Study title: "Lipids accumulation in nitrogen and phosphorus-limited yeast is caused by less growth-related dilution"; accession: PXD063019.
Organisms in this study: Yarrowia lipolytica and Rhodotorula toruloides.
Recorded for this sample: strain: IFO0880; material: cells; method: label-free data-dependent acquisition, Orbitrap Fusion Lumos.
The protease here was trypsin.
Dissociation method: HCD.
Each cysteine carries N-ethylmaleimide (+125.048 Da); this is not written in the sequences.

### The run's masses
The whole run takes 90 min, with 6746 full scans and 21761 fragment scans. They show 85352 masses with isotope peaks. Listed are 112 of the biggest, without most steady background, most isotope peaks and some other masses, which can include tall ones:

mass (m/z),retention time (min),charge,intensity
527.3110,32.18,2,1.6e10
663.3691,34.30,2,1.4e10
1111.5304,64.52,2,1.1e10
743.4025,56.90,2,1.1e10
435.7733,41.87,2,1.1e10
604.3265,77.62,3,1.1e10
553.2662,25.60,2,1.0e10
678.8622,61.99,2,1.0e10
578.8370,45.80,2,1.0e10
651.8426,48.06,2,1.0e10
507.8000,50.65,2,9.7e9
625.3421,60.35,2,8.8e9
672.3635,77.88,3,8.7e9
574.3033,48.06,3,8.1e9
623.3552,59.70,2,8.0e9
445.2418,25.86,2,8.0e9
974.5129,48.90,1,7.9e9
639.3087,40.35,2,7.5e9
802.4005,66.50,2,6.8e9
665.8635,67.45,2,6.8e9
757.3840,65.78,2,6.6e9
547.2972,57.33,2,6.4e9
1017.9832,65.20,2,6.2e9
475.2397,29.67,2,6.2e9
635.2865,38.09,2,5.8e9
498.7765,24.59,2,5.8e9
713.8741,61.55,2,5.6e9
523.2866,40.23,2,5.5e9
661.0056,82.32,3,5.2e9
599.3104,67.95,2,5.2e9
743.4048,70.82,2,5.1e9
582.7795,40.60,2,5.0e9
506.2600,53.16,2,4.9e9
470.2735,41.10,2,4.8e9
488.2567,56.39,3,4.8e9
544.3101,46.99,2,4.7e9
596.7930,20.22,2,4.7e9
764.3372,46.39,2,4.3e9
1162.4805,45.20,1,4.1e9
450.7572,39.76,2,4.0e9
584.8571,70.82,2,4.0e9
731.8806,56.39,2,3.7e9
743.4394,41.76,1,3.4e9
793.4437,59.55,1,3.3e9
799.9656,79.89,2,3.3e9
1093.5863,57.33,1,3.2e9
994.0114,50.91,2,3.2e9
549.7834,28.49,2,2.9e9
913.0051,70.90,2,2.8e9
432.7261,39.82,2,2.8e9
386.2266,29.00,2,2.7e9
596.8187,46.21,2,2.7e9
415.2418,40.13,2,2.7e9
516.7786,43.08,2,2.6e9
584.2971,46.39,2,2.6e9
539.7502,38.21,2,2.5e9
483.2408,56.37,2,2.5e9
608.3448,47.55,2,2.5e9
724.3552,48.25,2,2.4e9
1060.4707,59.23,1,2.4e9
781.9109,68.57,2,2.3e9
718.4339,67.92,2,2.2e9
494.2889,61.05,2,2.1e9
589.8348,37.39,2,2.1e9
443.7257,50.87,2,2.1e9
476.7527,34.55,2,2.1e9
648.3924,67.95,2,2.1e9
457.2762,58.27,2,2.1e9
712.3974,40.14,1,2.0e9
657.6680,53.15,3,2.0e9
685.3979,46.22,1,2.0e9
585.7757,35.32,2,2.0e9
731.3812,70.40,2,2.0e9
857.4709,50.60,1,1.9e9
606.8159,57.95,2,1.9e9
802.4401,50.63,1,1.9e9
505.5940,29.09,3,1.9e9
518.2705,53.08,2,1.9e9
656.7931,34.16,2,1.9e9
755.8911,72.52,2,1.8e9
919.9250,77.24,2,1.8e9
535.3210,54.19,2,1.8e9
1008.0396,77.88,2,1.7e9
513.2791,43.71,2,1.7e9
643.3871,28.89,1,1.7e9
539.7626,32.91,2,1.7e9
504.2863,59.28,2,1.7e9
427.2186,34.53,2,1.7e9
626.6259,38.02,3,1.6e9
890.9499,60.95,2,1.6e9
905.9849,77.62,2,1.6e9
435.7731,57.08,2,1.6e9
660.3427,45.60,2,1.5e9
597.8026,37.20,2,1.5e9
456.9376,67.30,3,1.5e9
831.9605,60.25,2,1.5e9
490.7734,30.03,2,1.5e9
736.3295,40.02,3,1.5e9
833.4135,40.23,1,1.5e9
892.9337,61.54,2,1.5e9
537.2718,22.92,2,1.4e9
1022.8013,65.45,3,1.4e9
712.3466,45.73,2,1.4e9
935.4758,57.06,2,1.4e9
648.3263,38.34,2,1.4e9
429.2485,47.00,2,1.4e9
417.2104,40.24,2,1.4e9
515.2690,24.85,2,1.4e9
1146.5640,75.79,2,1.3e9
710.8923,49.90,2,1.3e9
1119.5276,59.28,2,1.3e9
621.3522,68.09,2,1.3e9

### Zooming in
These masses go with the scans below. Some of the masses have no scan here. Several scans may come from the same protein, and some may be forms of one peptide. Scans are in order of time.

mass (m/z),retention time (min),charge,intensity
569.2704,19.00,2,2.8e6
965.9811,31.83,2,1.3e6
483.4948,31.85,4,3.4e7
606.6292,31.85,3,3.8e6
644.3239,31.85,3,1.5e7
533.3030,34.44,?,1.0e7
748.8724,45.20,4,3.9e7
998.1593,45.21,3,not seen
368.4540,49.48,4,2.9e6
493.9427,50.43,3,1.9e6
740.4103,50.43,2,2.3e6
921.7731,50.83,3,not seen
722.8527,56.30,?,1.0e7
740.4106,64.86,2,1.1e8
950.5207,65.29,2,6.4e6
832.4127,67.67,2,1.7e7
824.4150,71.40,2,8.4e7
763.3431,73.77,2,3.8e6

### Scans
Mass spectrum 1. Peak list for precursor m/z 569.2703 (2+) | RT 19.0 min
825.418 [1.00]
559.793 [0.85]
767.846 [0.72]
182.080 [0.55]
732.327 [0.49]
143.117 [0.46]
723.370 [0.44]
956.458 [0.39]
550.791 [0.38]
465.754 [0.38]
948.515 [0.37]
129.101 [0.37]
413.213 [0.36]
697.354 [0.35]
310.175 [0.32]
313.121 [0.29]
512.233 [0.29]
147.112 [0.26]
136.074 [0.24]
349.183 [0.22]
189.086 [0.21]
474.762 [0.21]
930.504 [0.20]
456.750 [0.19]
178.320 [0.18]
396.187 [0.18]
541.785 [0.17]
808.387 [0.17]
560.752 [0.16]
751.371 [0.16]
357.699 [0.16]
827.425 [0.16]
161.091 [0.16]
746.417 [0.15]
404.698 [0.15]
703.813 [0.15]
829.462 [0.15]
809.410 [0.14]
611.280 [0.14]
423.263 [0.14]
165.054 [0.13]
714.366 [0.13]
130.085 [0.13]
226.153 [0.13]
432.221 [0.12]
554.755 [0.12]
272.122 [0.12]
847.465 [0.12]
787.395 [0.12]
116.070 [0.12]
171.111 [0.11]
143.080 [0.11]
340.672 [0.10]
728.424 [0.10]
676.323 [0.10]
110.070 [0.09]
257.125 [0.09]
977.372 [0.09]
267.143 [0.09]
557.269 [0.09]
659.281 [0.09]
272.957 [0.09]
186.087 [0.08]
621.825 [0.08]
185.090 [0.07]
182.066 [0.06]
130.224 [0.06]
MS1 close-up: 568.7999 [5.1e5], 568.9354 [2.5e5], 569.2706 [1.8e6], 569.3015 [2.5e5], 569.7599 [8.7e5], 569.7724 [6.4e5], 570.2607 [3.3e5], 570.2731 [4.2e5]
Labelled peaks:
y1 +Y	182.080
y2 +M	313.121
b2 +KP	226.153
b6	697.354
b6++	349.183
b7 +Q	825.418
b7++	413.213
b8 +M	956.458
b6-NH3++	340.672
b7-NH3	808.387
b7-NH3++	404.698
precursor-NH3++	560.752
immonium Y	136.074
Interpretation: KPSQQQQMY
Probability: 90%
From: RHTO0S10e07580g1_1 (RHTO0S_10e07580g, A0A061B630)

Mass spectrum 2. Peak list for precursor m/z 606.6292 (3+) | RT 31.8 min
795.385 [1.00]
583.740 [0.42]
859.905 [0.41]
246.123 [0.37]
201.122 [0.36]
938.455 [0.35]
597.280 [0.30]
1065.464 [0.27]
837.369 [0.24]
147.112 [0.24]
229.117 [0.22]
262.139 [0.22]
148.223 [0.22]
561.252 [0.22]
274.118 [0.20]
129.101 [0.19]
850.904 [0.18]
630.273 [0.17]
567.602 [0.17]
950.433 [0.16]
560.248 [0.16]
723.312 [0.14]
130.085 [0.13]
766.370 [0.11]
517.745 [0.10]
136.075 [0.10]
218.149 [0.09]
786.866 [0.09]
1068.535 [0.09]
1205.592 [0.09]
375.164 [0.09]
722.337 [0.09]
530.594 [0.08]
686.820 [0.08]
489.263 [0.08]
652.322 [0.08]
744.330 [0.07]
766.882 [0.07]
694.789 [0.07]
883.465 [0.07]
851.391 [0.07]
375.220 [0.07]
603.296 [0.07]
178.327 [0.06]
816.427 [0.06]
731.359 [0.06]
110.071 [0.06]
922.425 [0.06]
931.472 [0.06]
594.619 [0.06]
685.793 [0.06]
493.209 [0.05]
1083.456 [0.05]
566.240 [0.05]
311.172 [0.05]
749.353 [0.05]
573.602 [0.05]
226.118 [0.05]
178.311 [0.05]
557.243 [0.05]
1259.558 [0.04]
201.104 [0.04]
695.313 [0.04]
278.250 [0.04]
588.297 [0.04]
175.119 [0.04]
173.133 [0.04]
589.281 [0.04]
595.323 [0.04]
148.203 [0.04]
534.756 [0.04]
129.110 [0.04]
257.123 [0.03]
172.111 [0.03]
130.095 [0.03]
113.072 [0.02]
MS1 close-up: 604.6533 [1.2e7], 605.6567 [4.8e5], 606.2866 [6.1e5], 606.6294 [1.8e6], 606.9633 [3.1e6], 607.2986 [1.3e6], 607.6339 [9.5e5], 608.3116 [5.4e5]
Labelled peaks:
y1 +K	147.112
y2 +A	218.149
y8	931.472
y9 +H	1068.535
y10 +H	1205.592
y10++	603.296
y12++ +QQ	731.359
y13++ +A	766.882
y14++ +G	795.385
y14+++	530.594
y15++ +E	859.905
b2 +VE	229.117
b13++	744.330
y1-H2O	129.101
y1-NH3	130.085
y14-NH3++	786.866
y15-H2O++	850.904
y15-NH3++	851.391
a2	201.122
int(GAQ)	257.123
immonium H	110.071
Interpretation: VEGAQQHHNDIEEIAK
Probability: 99%
From: Proteophosphoglycan ppg4 (FGENESH: predicted gene_2.182, A0A0K3C925)

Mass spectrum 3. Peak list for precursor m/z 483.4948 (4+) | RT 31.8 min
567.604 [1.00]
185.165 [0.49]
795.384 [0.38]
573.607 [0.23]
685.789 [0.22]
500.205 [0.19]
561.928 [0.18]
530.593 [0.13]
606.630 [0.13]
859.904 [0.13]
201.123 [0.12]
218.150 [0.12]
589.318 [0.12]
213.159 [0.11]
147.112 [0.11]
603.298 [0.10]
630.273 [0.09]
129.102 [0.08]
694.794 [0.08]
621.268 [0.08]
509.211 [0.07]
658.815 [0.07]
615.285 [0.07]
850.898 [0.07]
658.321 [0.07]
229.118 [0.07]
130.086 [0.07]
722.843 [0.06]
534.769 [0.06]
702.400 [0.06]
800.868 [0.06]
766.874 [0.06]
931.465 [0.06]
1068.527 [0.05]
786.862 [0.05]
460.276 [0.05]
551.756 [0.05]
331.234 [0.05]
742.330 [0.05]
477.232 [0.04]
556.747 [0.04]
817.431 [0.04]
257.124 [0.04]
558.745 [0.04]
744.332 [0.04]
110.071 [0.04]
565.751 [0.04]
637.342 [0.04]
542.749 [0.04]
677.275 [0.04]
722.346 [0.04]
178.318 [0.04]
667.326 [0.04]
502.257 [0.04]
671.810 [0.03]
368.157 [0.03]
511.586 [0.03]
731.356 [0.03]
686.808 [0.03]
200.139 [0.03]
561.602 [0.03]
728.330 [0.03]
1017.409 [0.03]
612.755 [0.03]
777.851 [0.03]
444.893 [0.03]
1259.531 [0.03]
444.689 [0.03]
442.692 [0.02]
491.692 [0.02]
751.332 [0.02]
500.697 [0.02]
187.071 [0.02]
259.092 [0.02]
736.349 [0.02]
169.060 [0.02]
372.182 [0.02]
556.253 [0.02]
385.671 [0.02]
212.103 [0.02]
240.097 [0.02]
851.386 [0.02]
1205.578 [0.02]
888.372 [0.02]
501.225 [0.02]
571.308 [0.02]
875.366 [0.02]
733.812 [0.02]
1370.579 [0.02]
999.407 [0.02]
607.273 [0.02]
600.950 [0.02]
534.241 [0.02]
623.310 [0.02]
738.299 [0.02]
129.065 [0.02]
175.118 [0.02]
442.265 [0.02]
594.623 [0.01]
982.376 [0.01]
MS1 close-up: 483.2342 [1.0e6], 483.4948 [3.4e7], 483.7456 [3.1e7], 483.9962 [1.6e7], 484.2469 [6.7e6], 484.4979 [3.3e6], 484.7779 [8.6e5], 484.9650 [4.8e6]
Compared with scan 2, the neutral mass is about 113.08 Da heavier. The two peak together, so the shorter may have broken off the longer in the ion source. Recurring here: scan 2's y9, y10, y10++, y12++, y13++, y14++, y14+++ and y15++. Moved by the same mass, divided by the ion's charge: scan 2's b13++ to 800.868 (b14++ here).
Labelled peaks:
y1 +K	147.112
y2 +A	218.150
y3 +I	331.234
y4 +E	460.276
y5 +E	589.318
y6 +I	702.400
y7 +D	817.431
y8 +N	931.465
y9 +H	1068.527
y9++	534.769
y10 +H	1205.578
y10++	603.298
y11++ +Q	667.326
y12++ +Q	731.356
y13++ +A	766.874
y13+++	511.586
y14++ +G	795.384
y14+++	530.593
y15++ +E	859.904
y15+++	573.607
y16+++ +V	606.630
b2 +LV	213.159
b10+++	372.182
b11++ +D	615.285
b13++ +IE	736.349
b14++ +E	800.868
y1-H2O	129.102
y1-NH3	130.086
y2-H2O	200.139
y2-NH3	201.123
y4-H2O	442.265
y5-H2O	571.308
y11-H2O++	658.321
y11-NH3++	658.815
y12-H2O++	722.346
y12-NH3++	722.843
y15-H2O++	850.898
y15-NH3++	851.386
a2	185.165
int(GA)	129.065
int(EG-H2O)	169.060
int(EG)	187.071
int(VE)	229.118
int(QQ)	257.124
int(EE)	259.092
immonium H	110.071
Interpretation: LVEGAQQHHNDIEEIAK
Probability: 99%
From: Proteophosphoglycan ppg4 (FGENESH: predicted gene_2.182, A0A0K3C925)

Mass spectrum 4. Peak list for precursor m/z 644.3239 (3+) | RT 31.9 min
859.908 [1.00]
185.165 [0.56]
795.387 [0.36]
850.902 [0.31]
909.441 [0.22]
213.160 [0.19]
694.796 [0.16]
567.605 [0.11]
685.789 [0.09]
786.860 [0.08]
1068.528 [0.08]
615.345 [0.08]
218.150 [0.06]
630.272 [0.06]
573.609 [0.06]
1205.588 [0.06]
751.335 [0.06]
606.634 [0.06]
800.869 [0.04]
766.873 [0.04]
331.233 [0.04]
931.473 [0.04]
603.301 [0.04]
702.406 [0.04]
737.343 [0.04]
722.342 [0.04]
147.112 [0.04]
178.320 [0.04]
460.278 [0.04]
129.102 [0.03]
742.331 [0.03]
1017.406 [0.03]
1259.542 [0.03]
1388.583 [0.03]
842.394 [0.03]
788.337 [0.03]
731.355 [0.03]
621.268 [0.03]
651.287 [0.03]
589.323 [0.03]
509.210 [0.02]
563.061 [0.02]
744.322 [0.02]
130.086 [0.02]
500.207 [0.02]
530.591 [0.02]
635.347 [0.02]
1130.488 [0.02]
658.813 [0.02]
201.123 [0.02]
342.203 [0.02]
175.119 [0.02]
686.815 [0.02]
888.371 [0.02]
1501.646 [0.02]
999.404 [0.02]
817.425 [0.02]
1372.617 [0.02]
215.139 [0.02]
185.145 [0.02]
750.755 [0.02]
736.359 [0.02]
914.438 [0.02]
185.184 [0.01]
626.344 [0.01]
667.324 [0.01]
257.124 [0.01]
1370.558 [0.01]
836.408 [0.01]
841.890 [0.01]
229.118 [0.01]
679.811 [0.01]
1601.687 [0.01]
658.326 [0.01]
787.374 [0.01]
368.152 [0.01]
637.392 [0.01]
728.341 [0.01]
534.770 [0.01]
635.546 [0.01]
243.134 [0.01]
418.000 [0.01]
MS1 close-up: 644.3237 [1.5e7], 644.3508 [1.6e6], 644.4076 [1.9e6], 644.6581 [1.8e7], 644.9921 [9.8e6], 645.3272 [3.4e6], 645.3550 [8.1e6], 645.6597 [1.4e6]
The same neutral mass as scan 3, in a different charge state and at about the same time. The peaks in common include that scan's y11++, y12++, y13++, y14++, y14+++, y15++, y15+++ and y16+++.
Labelled peaks:
y1 +K	147.112
y2 +A	218.150
y3 +I	331.233
y4 +E	460.278
y5 +E	589.323
y6 +I	702.406
y7 +D	817.425
y8 +N	931.473
y9 +H	1068.528
y9++	534.770
y10 +H	1205.588
y10++	603.301
y11++ +Q	667.324
y12++ +Q	731.355
y13++ +A	766.873
y14++ +G	795.387
y14+++	530.591
y15++ +E	859.908
y15+++	573.609
y16++ +V	909.441
y16+++	606.634
b2 +LV	213.160
b3 +E	342.203
b13++	736.359
b14++ +E	800.869
y1-H2O	129.102
y1-NH3	130.086
y2-NH3	201.123
y8-NH3	914.438
y11-H2O++	658.326
y11-NH3++	658.813
y12-H2O++	722.342
y15-H2O++	850.902
a2	185.165
int(IE-CO)	215.139
int(VE)	229.118
int(IE)	243.134
int(QQ)	257.124
Interpretation: LVEGAQQHHNDIEEIAK
Probability: 99%
From: Proteophosphoglycan ppg4 (FGENESH: predicted gene_2.182, A0A0K3C925)

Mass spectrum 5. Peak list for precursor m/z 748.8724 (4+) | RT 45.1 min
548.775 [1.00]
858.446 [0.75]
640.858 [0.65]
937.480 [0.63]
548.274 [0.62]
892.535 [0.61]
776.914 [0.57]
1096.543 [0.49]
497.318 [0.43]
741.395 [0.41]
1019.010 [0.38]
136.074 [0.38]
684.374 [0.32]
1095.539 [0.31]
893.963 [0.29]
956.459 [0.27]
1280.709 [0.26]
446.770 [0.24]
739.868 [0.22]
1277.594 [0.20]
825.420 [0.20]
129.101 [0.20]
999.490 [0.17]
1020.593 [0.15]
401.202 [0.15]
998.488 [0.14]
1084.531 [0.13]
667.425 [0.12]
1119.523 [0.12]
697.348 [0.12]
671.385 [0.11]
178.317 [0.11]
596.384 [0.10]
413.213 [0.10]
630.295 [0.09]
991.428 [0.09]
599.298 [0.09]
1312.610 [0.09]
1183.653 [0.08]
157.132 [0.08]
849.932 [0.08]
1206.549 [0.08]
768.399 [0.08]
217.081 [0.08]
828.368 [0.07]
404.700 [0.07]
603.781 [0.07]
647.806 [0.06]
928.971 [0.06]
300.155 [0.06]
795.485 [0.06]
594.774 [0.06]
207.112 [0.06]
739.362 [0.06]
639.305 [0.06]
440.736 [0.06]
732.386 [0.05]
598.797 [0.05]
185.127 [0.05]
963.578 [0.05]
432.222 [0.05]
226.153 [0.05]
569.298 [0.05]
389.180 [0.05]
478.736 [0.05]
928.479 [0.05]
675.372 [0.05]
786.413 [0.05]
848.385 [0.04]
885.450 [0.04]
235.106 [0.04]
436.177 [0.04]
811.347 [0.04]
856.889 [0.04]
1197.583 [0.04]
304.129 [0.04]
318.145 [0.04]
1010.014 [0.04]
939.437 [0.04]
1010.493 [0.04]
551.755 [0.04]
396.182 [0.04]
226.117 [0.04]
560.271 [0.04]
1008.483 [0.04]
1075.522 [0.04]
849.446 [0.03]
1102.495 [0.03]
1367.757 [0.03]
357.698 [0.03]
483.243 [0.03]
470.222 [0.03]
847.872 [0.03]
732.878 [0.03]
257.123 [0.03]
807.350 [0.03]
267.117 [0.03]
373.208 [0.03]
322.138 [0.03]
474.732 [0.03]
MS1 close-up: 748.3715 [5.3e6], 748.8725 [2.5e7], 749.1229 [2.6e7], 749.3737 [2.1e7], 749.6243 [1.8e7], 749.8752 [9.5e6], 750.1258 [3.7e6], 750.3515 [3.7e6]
Against scan 1, this peptide measures about 1854.93 Da heavier. Recurring here: scan 1's b2, b7, b7++ and b8.
Labelled peaks:
y4	497.318
y5 +V	596.384
y6 +A	667.425
y7 +Q	795.485
y8 +P	892.535
y8++	446.770
y9 +A	963.578
y10 +G	1020.593
y11 +Y	1183.653
y12 +P	1280.709
y12++	640.858
y13++ +S	684.374
y14++ +N	741.395
y15++ +A	776.914
y16++ +Y	858.446
y17++ +A	893.963
y18++ +S	937.480
y19++ +Y	1019.010
y20++ +M	1084.531
b2 +KP	226.153
b5 +SQQ	569.298
b7 +QQ	825.420
b7++	413.213
b8 +M	956.459
b8++	478.736
b9 +Y	1119.523
b9++	560.271
b10 +S	1206.549
b10++	603.781
b11 +A	1277.594
b11++	639.305
b15++	856.889
y1-H2O	129.101
y13-H2O++	675.372
y14-H2O++	732.386
y14-NH3++	732.878
y15-NH3++	768.399
y16-H2O++	849.446
y16-NH3++	849.932
y17-NH3++	885.450
y18-H2O++	928.479
y18-NH3++	928.971
y19-H2O++	1010.014
y19-NH3++	1010.493
y20-H2O++	1075.522
b7-NH3++	404.700
b8-NH3	939.437
b8-NH3++	470.222
b9-NH3	1102.495
b9-NH3++	551.755
b10-H2O++	594.774
b11-H2O++	630.295
int(AY-CO)	207.112
int(PQ)	226.117
int(AY)	235.106
int(QQ)	257.123
int(YSA-H2O)	304.129
int(PYG)	318.145
int(YSA)	322.138
int(PYGA)	389.180
immonium Y	136.074
Interpretation: KPSQQQQMYSAYANSPYGAPQAVPRPK
Probability: 99%
From: RHTO0S10e07580g1_1 (RHTO0S_10e07580g, A0A061B630)
Likely co-fragmented peptide: ALDTPPDDPTQGIR, 2+, precursor 748.37. Ions: b2 185.127, b3 300.155, b4 401.202, y6 671.385, y7 786.413, y9 998.488, y10 1095.539

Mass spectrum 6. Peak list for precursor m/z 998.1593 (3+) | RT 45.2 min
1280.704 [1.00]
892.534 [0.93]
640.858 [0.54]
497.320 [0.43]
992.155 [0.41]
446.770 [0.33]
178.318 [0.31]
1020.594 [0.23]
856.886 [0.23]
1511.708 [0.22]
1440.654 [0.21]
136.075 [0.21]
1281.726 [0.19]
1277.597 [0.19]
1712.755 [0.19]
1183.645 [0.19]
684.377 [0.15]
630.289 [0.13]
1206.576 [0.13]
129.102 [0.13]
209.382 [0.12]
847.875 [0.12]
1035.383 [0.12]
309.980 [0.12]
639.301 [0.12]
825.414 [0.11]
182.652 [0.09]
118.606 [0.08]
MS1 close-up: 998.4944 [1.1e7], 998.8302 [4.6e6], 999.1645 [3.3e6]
Same neutral mass as scan 5, in a different charge state and at about the same time. The peaks in common include that scan's y4, y8, y8++, y10, y11, y12, y12++ and y13++.
Labelled peaks:
y4	497.320
y8	892.534
y8++	446.770
y10 +GA	1020.594
y11 +Y	1183.645
y12 +P	1280.704
y12++	640.858
y13++ +S	684.377
b7	825.414
b10 +MYS	1206.576
b11 +A	1277.597
b11++	639.301
b12 +Y	1440.654
b13 +A	1511.708
b15 +NS	1712.755
b15++	856.886
y1-H2O	129.102
b11-H2O++	630.289
b15-H2O++	847.875
precursor-H2O+++	992.155
immonium Y	136.075
Interpretation: KPSQQQQMYSAYANSPYGAPQAVPRPK
Probability: 90%
From: RHTO0S10e07580g1_1 (RHTO0S_10e07580g, A0A061B630)

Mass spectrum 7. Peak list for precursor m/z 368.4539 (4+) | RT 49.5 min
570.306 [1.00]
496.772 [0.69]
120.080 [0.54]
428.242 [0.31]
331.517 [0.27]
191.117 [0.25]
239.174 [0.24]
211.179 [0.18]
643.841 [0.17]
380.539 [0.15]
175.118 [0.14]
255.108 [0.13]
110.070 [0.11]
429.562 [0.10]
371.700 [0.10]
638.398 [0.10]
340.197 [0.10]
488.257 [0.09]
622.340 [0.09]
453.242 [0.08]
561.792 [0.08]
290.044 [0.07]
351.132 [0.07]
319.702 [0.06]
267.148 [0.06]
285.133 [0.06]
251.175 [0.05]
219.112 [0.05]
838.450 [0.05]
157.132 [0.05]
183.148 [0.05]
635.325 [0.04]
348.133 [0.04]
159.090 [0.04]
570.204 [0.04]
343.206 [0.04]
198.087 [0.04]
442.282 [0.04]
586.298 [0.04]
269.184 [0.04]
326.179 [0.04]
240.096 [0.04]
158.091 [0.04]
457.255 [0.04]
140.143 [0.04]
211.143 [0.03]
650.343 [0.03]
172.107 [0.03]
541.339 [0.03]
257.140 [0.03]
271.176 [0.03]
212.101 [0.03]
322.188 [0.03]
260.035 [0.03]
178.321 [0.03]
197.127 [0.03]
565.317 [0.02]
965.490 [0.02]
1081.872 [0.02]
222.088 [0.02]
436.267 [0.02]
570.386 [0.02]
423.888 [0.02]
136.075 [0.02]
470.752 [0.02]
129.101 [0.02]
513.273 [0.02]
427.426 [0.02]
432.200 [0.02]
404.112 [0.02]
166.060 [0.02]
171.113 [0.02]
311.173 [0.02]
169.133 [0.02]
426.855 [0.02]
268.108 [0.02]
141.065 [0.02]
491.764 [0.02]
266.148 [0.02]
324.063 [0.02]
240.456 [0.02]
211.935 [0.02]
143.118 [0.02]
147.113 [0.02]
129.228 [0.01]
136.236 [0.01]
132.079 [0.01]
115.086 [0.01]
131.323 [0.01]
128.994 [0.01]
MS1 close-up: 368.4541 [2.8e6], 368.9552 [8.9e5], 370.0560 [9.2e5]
Labelled peaks:
y1 +R	175.118
y3 +PA	343.206
y3++	172.107
y4 +N	457.255
y5 +E	586.298
y6++ +R	371.700
y7++ +L	428.242
y8++ +H	496.772
y8+++	331.517
y9++ +F	570.306
y9+++	380.539
y10++ +F	643.841
y10+++	429.562
y11+++ +A	453.242
y1-NH3	158.091
y3-NH3	326.179
y5-NH3++	285.133
y7-NH3	838.450
y8-NH3++	488.257
y9-NH3++	561.792
y10-NH3++	635.325
a2	157.132
int(AF-CO)	191.117
int(NP)	212.101
int(AF)	219.112
int(FFH)	432.200
immonium H	110.070
immonium F	120.080
Interpretation: LAFFHLRENPAR
Probability: 99%
From: Short-chain dehydrogenase/reductase SDR family protein (FGENESH: predicted gene_1.637, A0A0K3CCB9)

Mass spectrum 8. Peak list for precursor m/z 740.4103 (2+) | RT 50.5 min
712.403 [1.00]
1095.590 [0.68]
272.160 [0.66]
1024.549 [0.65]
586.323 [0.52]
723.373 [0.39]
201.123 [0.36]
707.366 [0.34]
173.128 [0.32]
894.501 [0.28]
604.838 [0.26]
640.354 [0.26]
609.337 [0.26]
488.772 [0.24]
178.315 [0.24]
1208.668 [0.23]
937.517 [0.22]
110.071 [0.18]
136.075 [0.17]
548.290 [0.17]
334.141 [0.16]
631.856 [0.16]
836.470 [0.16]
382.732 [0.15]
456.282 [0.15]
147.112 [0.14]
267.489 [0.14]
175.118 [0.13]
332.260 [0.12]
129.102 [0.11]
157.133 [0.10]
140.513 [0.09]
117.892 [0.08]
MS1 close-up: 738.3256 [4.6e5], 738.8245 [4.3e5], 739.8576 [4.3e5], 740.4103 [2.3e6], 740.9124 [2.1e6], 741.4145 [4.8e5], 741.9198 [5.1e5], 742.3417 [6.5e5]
Labelled peaks:
y1 +K	147.112
y6	586.323
y7 +H	723.373
y8 +L	836.470
y9 +T	937.517
y10 +S	1024.549
y11 +A	1095.590
y11++	548.290
y12 +L	1208.668
y12++	604.838
y13++ +A	640.354
b2 +SL	201.123
b3 +A	272.160
b5 +LA	456.282
b9	894.501
y1-H2O	129.102
a2	173.128
immonium H	110.071
Interpretation: SLALASTLHPDGVAK
Probability: 99%
From: RNA polymerase Rpb8-domain containing protein (AAT19DRAFT_16679, A0A2T0A428)

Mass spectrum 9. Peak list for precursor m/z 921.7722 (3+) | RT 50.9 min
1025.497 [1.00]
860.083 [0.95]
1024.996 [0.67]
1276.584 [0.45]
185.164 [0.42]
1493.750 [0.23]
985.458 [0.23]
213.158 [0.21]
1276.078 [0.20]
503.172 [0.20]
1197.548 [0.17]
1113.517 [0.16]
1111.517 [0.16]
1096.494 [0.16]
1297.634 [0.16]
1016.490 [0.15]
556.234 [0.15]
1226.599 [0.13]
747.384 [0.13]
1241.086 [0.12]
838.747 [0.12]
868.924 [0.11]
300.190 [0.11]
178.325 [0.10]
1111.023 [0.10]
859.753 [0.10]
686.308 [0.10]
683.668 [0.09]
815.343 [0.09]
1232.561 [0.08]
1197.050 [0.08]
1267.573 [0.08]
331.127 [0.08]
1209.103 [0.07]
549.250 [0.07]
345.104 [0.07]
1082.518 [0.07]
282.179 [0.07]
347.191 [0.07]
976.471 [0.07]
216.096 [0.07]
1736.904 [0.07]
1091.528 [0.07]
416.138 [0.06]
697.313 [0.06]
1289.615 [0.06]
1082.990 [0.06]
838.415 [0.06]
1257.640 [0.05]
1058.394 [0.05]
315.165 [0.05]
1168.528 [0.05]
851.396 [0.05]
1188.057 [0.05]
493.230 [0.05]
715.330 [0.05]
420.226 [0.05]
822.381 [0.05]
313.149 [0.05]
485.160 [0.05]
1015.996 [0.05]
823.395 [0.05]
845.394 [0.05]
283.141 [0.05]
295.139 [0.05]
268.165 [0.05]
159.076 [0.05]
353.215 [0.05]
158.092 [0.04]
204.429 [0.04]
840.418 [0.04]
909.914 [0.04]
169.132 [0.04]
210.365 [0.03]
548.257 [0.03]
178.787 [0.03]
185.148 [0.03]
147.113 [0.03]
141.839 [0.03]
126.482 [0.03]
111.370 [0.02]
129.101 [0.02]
Labelled peaks:
y1 +K	147.113
y3 +AE	347.191
y5 +SD	549.250
y6 +H	686.308
y7 +E	815.343
y9 +GI	985.458
y9++	493.230
y10 +Q	1113.517
y11 +I	1226.599
y12 +A	1297.634
y14 +PV	1493.750
y14++	747.384
y16++ +GE	840.418
y17++ +G	868.924
y19++ +SQ	976.471
y20++ +P	1024.996
y21++ +D	1082.518
y22++ +G	1111.023
y23++ +D	1168.528
y24++ +G	1197.050
y25++ +A	1232.561
y26++ +S	1276.078
b2 +VI	213.158
b3 +S	300.190
b8	715.330
y1-H2O	129.101
y10-NH3	1096.494
y10-H2O++	548.257
y20-H2O++	1015.996
y20-NH3++	1016.490
y26-NH3++	1267.573
b3-H2O	282.179
b4-H2O	353.215
b8-H2O	697.313
a2	185.164
int(SA)	159.076
int(SQ)	216.096
int(PVA)	268.165
int(PSQ-H2O)	295.139
int(PSQ)	313.149
int(SAGD)	331.127
int(GDGD)	345.104
int(PSQGGE)	556.234
y20++ isotope	1025.497
y22++ isotope	1111.517
y24++ isotope	1197.548
y26++ isotope	1276.584
Interpretation: VISAGDGDPSQGGEPVAIQGIEHSDAEK
Probability: 99%
From: Fungal specific transcription factor domain-domain containing protein (AAT19DRAFT_11658, A0A2S9ZW80)

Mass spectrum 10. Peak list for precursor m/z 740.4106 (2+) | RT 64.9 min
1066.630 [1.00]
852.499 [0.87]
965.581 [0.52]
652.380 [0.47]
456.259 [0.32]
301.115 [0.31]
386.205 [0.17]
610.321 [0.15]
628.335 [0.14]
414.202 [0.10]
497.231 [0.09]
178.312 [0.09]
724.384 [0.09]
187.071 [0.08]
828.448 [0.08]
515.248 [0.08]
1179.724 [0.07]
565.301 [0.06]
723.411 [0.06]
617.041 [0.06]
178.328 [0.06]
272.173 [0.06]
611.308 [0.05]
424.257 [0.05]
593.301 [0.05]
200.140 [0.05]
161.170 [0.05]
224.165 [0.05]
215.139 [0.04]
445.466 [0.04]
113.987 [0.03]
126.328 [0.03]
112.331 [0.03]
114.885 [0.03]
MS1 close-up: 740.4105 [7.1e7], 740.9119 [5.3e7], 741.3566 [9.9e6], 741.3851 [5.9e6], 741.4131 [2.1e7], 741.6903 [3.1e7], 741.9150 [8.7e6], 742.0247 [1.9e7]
Labelled peaks:
y2 +PR	272.173
y4 +PS	456.259
y6 +PV	652.380
y8 +IS	852.499
y9 +L	965.581
y10 +T	1066.630
y11 +I	1179.724
b2 +GE	187.071
b3 +N	301.115
b4 +I	414.202
b5 +T	515.248
b6 +L	628.335
b8 +IS	828.448
b5-H2O	497.231
b6-H2O	610.321
b6-NH3	611.308
b7-H2O	723.411
b7-NH3	724.384
a4	386.205
int(IT)	215.139
Interpretation: GENITLISPVPSPR
Probability: 99%
From: Small nuclear ribonucleoprotein E (RHTO0S_01e07272g, A0A061AE28)

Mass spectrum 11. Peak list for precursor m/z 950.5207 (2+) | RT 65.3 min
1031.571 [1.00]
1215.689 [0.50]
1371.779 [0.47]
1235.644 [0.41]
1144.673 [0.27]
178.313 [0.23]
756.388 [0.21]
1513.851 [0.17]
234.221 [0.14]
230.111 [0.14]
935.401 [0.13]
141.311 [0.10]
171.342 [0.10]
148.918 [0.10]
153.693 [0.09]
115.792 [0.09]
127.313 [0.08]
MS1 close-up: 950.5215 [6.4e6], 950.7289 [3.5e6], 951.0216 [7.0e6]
Labelled peaks:
y11	1031.571
y13 +AL	1215.689
y15 +GV	1371.779
y17 +AA	1513.851
b9	756.388
Interpretation: ESAVAAGVALPTAATSATLAK
Probability: 90%
From: Fungal specific transcription factor domain-domain containing protein (AAT19DRAFT_11658, A0A2S9ZW80)

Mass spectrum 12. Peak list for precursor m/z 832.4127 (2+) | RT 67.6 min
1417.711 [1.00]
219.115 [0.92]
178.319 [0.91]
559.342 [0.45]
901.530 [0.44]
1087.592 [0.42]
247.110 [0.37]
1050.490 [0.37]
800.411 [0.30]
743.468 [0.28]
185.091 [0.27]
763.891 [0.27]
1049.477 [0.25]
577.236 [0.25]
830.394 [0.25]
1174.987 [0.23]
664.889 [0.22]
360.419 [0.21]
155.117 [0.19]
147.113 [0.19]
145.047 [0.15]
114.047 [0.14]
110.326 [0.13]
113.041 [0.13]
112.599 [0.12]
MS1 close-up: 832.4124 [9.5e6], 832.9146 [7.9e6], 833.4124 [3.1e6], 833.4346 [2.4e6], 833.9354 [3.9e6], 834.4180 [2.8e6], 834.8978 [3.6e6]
Labelled peaks:
y1 +K	147.113
y5	559.342
y7 +AI	743.468
y9 +SA	901.530
y11 +DA	1087.592
y14 +SNE	1417.711
b2 +M(ox)V	247.110
a2	219.115
precursor-CH4SO++	800.411
Interpretation: M(ox)VSNEDASAAIGELIK
Probability: 90%
From: Short-chain dehydrogenase/reductase SDR family protein (FGENESH: predicted gene_1.637, A0A0K3CCB9)

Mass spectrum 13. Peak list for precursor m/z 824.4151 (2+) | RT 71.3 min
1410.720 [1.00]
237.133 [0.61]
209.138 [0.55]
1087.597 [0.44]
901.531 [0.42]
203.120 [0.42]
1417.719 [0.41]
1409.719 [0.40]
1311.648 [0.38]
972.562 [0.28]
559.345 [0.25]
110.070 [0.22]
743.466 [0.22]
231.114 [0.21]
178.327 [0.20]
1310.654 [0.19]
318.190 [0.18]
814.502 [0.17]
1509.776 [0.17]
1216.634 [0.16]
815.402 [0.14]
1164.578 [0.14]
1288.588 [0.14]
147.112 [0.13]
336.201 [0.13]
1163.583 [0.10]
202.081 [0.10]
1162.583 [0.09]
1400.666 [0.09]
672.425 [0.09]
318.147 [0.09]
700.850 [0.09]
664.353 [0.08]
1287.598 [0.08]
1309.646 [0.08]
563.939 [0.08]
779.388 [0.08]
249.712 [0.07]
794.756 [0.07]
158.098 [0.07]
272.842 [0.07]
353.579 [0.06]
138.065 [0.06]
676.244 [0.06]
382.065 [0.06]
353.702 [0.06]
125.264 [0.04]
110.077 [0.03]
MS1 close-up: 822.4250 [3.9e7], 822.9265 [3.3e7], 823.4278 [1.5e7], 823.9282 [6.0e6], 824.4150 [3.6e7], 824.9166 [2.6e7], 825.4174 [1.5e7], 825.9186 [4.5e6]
Relative to scan 12, this peptide measures about 16.00 Da lighter. Recurring here: that scan's y1, y5, y7, y9, y11 and y14. Moved by the same mass: that scan's b2 to 231.114.
Labelled peaks:
y1 +K	147.112
y5	559.345
y6 +I	672.425
y7 +A	743.466
y8 +A	814.502
y9 +S	901.531
y10 +A	972.562
y11 +D	1087.597
y12 +E	1216.634
y14 +SN	1417.719
b2 +MV	231.114
b3 +S	318.147
y14-NH3	1400.666
y14-NH3++	700.850
a2	203.120
precursor-H2O++	815.402
Interpretation: MVSNEDASAAIGELIK
Probability: 99%
From: Short-chain dehydrogenase/reductase SDR family protein (FGENESH: predicted gene_1.637, A0A0K3CCB9)

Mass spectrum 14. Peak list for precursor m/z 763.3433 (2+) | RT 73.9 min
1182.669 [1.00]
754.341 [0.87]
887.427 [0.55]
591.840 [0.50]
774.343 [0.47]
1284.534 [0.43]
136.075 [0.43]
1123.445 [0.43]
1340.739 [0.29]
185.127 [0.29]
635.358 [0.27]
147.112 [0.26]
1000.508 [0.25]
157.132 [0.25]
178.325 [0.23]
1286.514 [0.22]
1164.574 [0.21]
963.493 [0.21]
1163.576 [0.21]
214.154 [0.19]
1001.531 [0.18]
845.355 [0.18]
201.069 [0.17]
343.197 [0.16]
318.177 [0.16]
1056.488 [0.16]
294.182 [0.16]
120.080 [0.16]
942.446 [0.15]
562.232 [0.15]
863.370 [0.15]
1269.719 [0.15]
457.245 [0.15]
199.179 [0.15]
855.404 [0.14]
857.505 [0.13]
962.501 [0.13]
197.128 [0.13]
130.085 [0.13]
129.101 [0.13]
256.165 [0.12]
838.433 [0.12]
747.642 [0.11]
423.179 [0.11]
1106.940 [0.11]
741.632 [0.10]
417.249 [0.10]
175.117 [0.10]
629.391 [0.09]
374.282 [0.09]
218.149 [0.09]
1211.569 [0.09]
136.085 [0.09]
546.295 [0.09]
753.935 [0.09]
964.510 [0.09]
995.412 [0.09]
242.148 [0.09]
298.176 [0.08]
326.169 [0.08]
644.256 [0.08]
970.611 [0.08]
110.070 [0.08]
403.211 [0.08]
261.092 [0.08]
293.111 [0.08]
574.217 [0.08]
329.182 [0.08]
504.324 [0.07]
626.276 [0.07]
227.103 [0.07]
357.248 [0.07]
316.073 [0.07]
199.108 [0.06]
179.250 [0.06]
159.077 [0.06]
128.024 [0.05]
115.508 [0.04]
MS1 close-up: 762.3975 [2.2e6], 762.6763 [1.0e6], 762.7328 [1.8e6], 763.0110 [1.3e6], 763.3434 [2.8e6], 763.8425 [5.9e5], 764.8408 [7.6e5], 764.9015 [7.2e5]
Labelled peaks:
y1 +K	147.112
y2 +F	294.182
y3 +Y	457.245
y6 +CGL	855.404
y7 +S	942.446
y8 +N	1056.488
y9 +C	1284.534
b2 +QL	242.148
y1-H2O	129.101
y1-NH3	130.085
a2	214.154
precursor-H2O++	754.341
int(CGLY)	562.232
immonium F	120.080
immonium Y	136.075
Interpretation: QLCNSCGLYFK
Probability: 99%
From: Proteophosphoglycan ppg4 (FGENESH: predicted gene_2.182, A0A0K3C925)

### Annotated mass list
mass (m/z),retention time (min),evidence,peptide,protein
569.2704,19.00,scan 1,KPSQQQQMY,RHTO0S10e07580g1_1 (A0A061B630)
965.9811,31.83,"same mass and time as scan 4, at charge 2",LVEGAQQHHNDIEEIAK,Proteophosphoglycan ppg4 (A0A0K3C925)
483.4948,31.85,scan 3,LVEGAQQHHNDIEEIAK,Proteophosphoglycan ppg4 (A0A0K3C925)
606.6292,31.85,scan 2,VEGAQQHHNDIEEIAK,Proteophosphoglycan ppg4 (A0A0K3C925)
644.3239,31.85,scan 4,LVEGAQQHHNDIEEIAK,Proteophosphoglycan ppg4 (A0A0K3C925)
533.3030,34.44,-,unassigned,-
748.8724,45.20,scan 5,KPSQQQQMYSAYANSPYGAPQAVPRPK,RHTO0S10e07580g1_1 (A0A061B630)
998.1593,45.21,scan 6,KPSQQQQMYSAYANSPYGAPQAVPRPK,RHTO0S10e07580g1_1 (A0A061B630)
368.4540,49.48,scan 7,LAFFHLRENPAR,Short-chain dehydrogenase/reductase SDR family protein (A0A0K3CCB9)
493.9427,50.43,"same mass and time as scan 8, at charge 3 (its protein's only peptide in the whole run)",SLALASTLHPDGVAK,RNA polymerase Rpb8-domain containing protein (A0A2T0A428) (rests on one peptide)
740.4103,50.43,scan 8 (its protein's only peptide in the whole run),SLALASTLHPDGVAK,RNA polymerase Rpb8-domain containing protein (A0A2T0A428) (rests on one peptide)
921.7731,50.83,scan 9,VISAGDGDPSQGGEPVAIQGIEHSDAEK,Fungal specific transcription factor domain-domain containing protein (A0A2S9ZW80)
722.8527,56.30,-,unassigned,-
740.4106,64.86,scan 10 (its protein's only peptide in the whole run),GENITLISPVPSPR,Small nuclear ribonucleoprotein E (A0A061AE28) (rests on one peptide)
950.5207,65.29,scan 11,ESAVAAGVALPTAATSATLAK,Fungal specific transcription factor domain-domain containing protein (A0A2S9ZW80)
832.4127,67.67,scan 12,M(ox)VSNEDASAAIGELIK,Short-chain dehydrogenase/reductase SDR family protein (A0A0K3CCB9)
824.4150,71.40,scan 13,MVSNEDASAAIGELIK,Short-chain dehydrogenase/reductase SDR family protein (A0A0K3CCB9)
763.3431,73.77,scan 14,QLCNSCGLYFK,Proteophosphoglycan ppg4 (A0A0K3C925)

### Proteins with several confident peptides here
- Scans 1, 5 and 6: 2 peptides of RHTO0S10e07580g1_1 (RHTO0S_10e07580g, A0A061B630). These scans cover residues 880-906 of its 1136 residues.
- Scans 2, 3, 4 and 14: 3 peptides of Proteophosphoglycan ppg4 (FGENESH: predicted gene_2.182, A0A0K3C925). These scans cover residues 487-503 and 1454-1464 of its 1787 residues.
- Scans 7, 12 and 13: 2 peptides of Short-chain dehydrogenase/reductase SDR family protein (FGENESH: predicted gene_1.637, A0A0K3CCB9). These scans cover residues 1-16 and 172-183 of its 340 residues.
- Scans 9 and 11: 2 peptides of Fungal specific transcription factor domain-domain containing protein (AAT19DRAFT_11658, A0A2S9ZW80). These scans cover residues 192-212 and 307-334 of its 985 residues.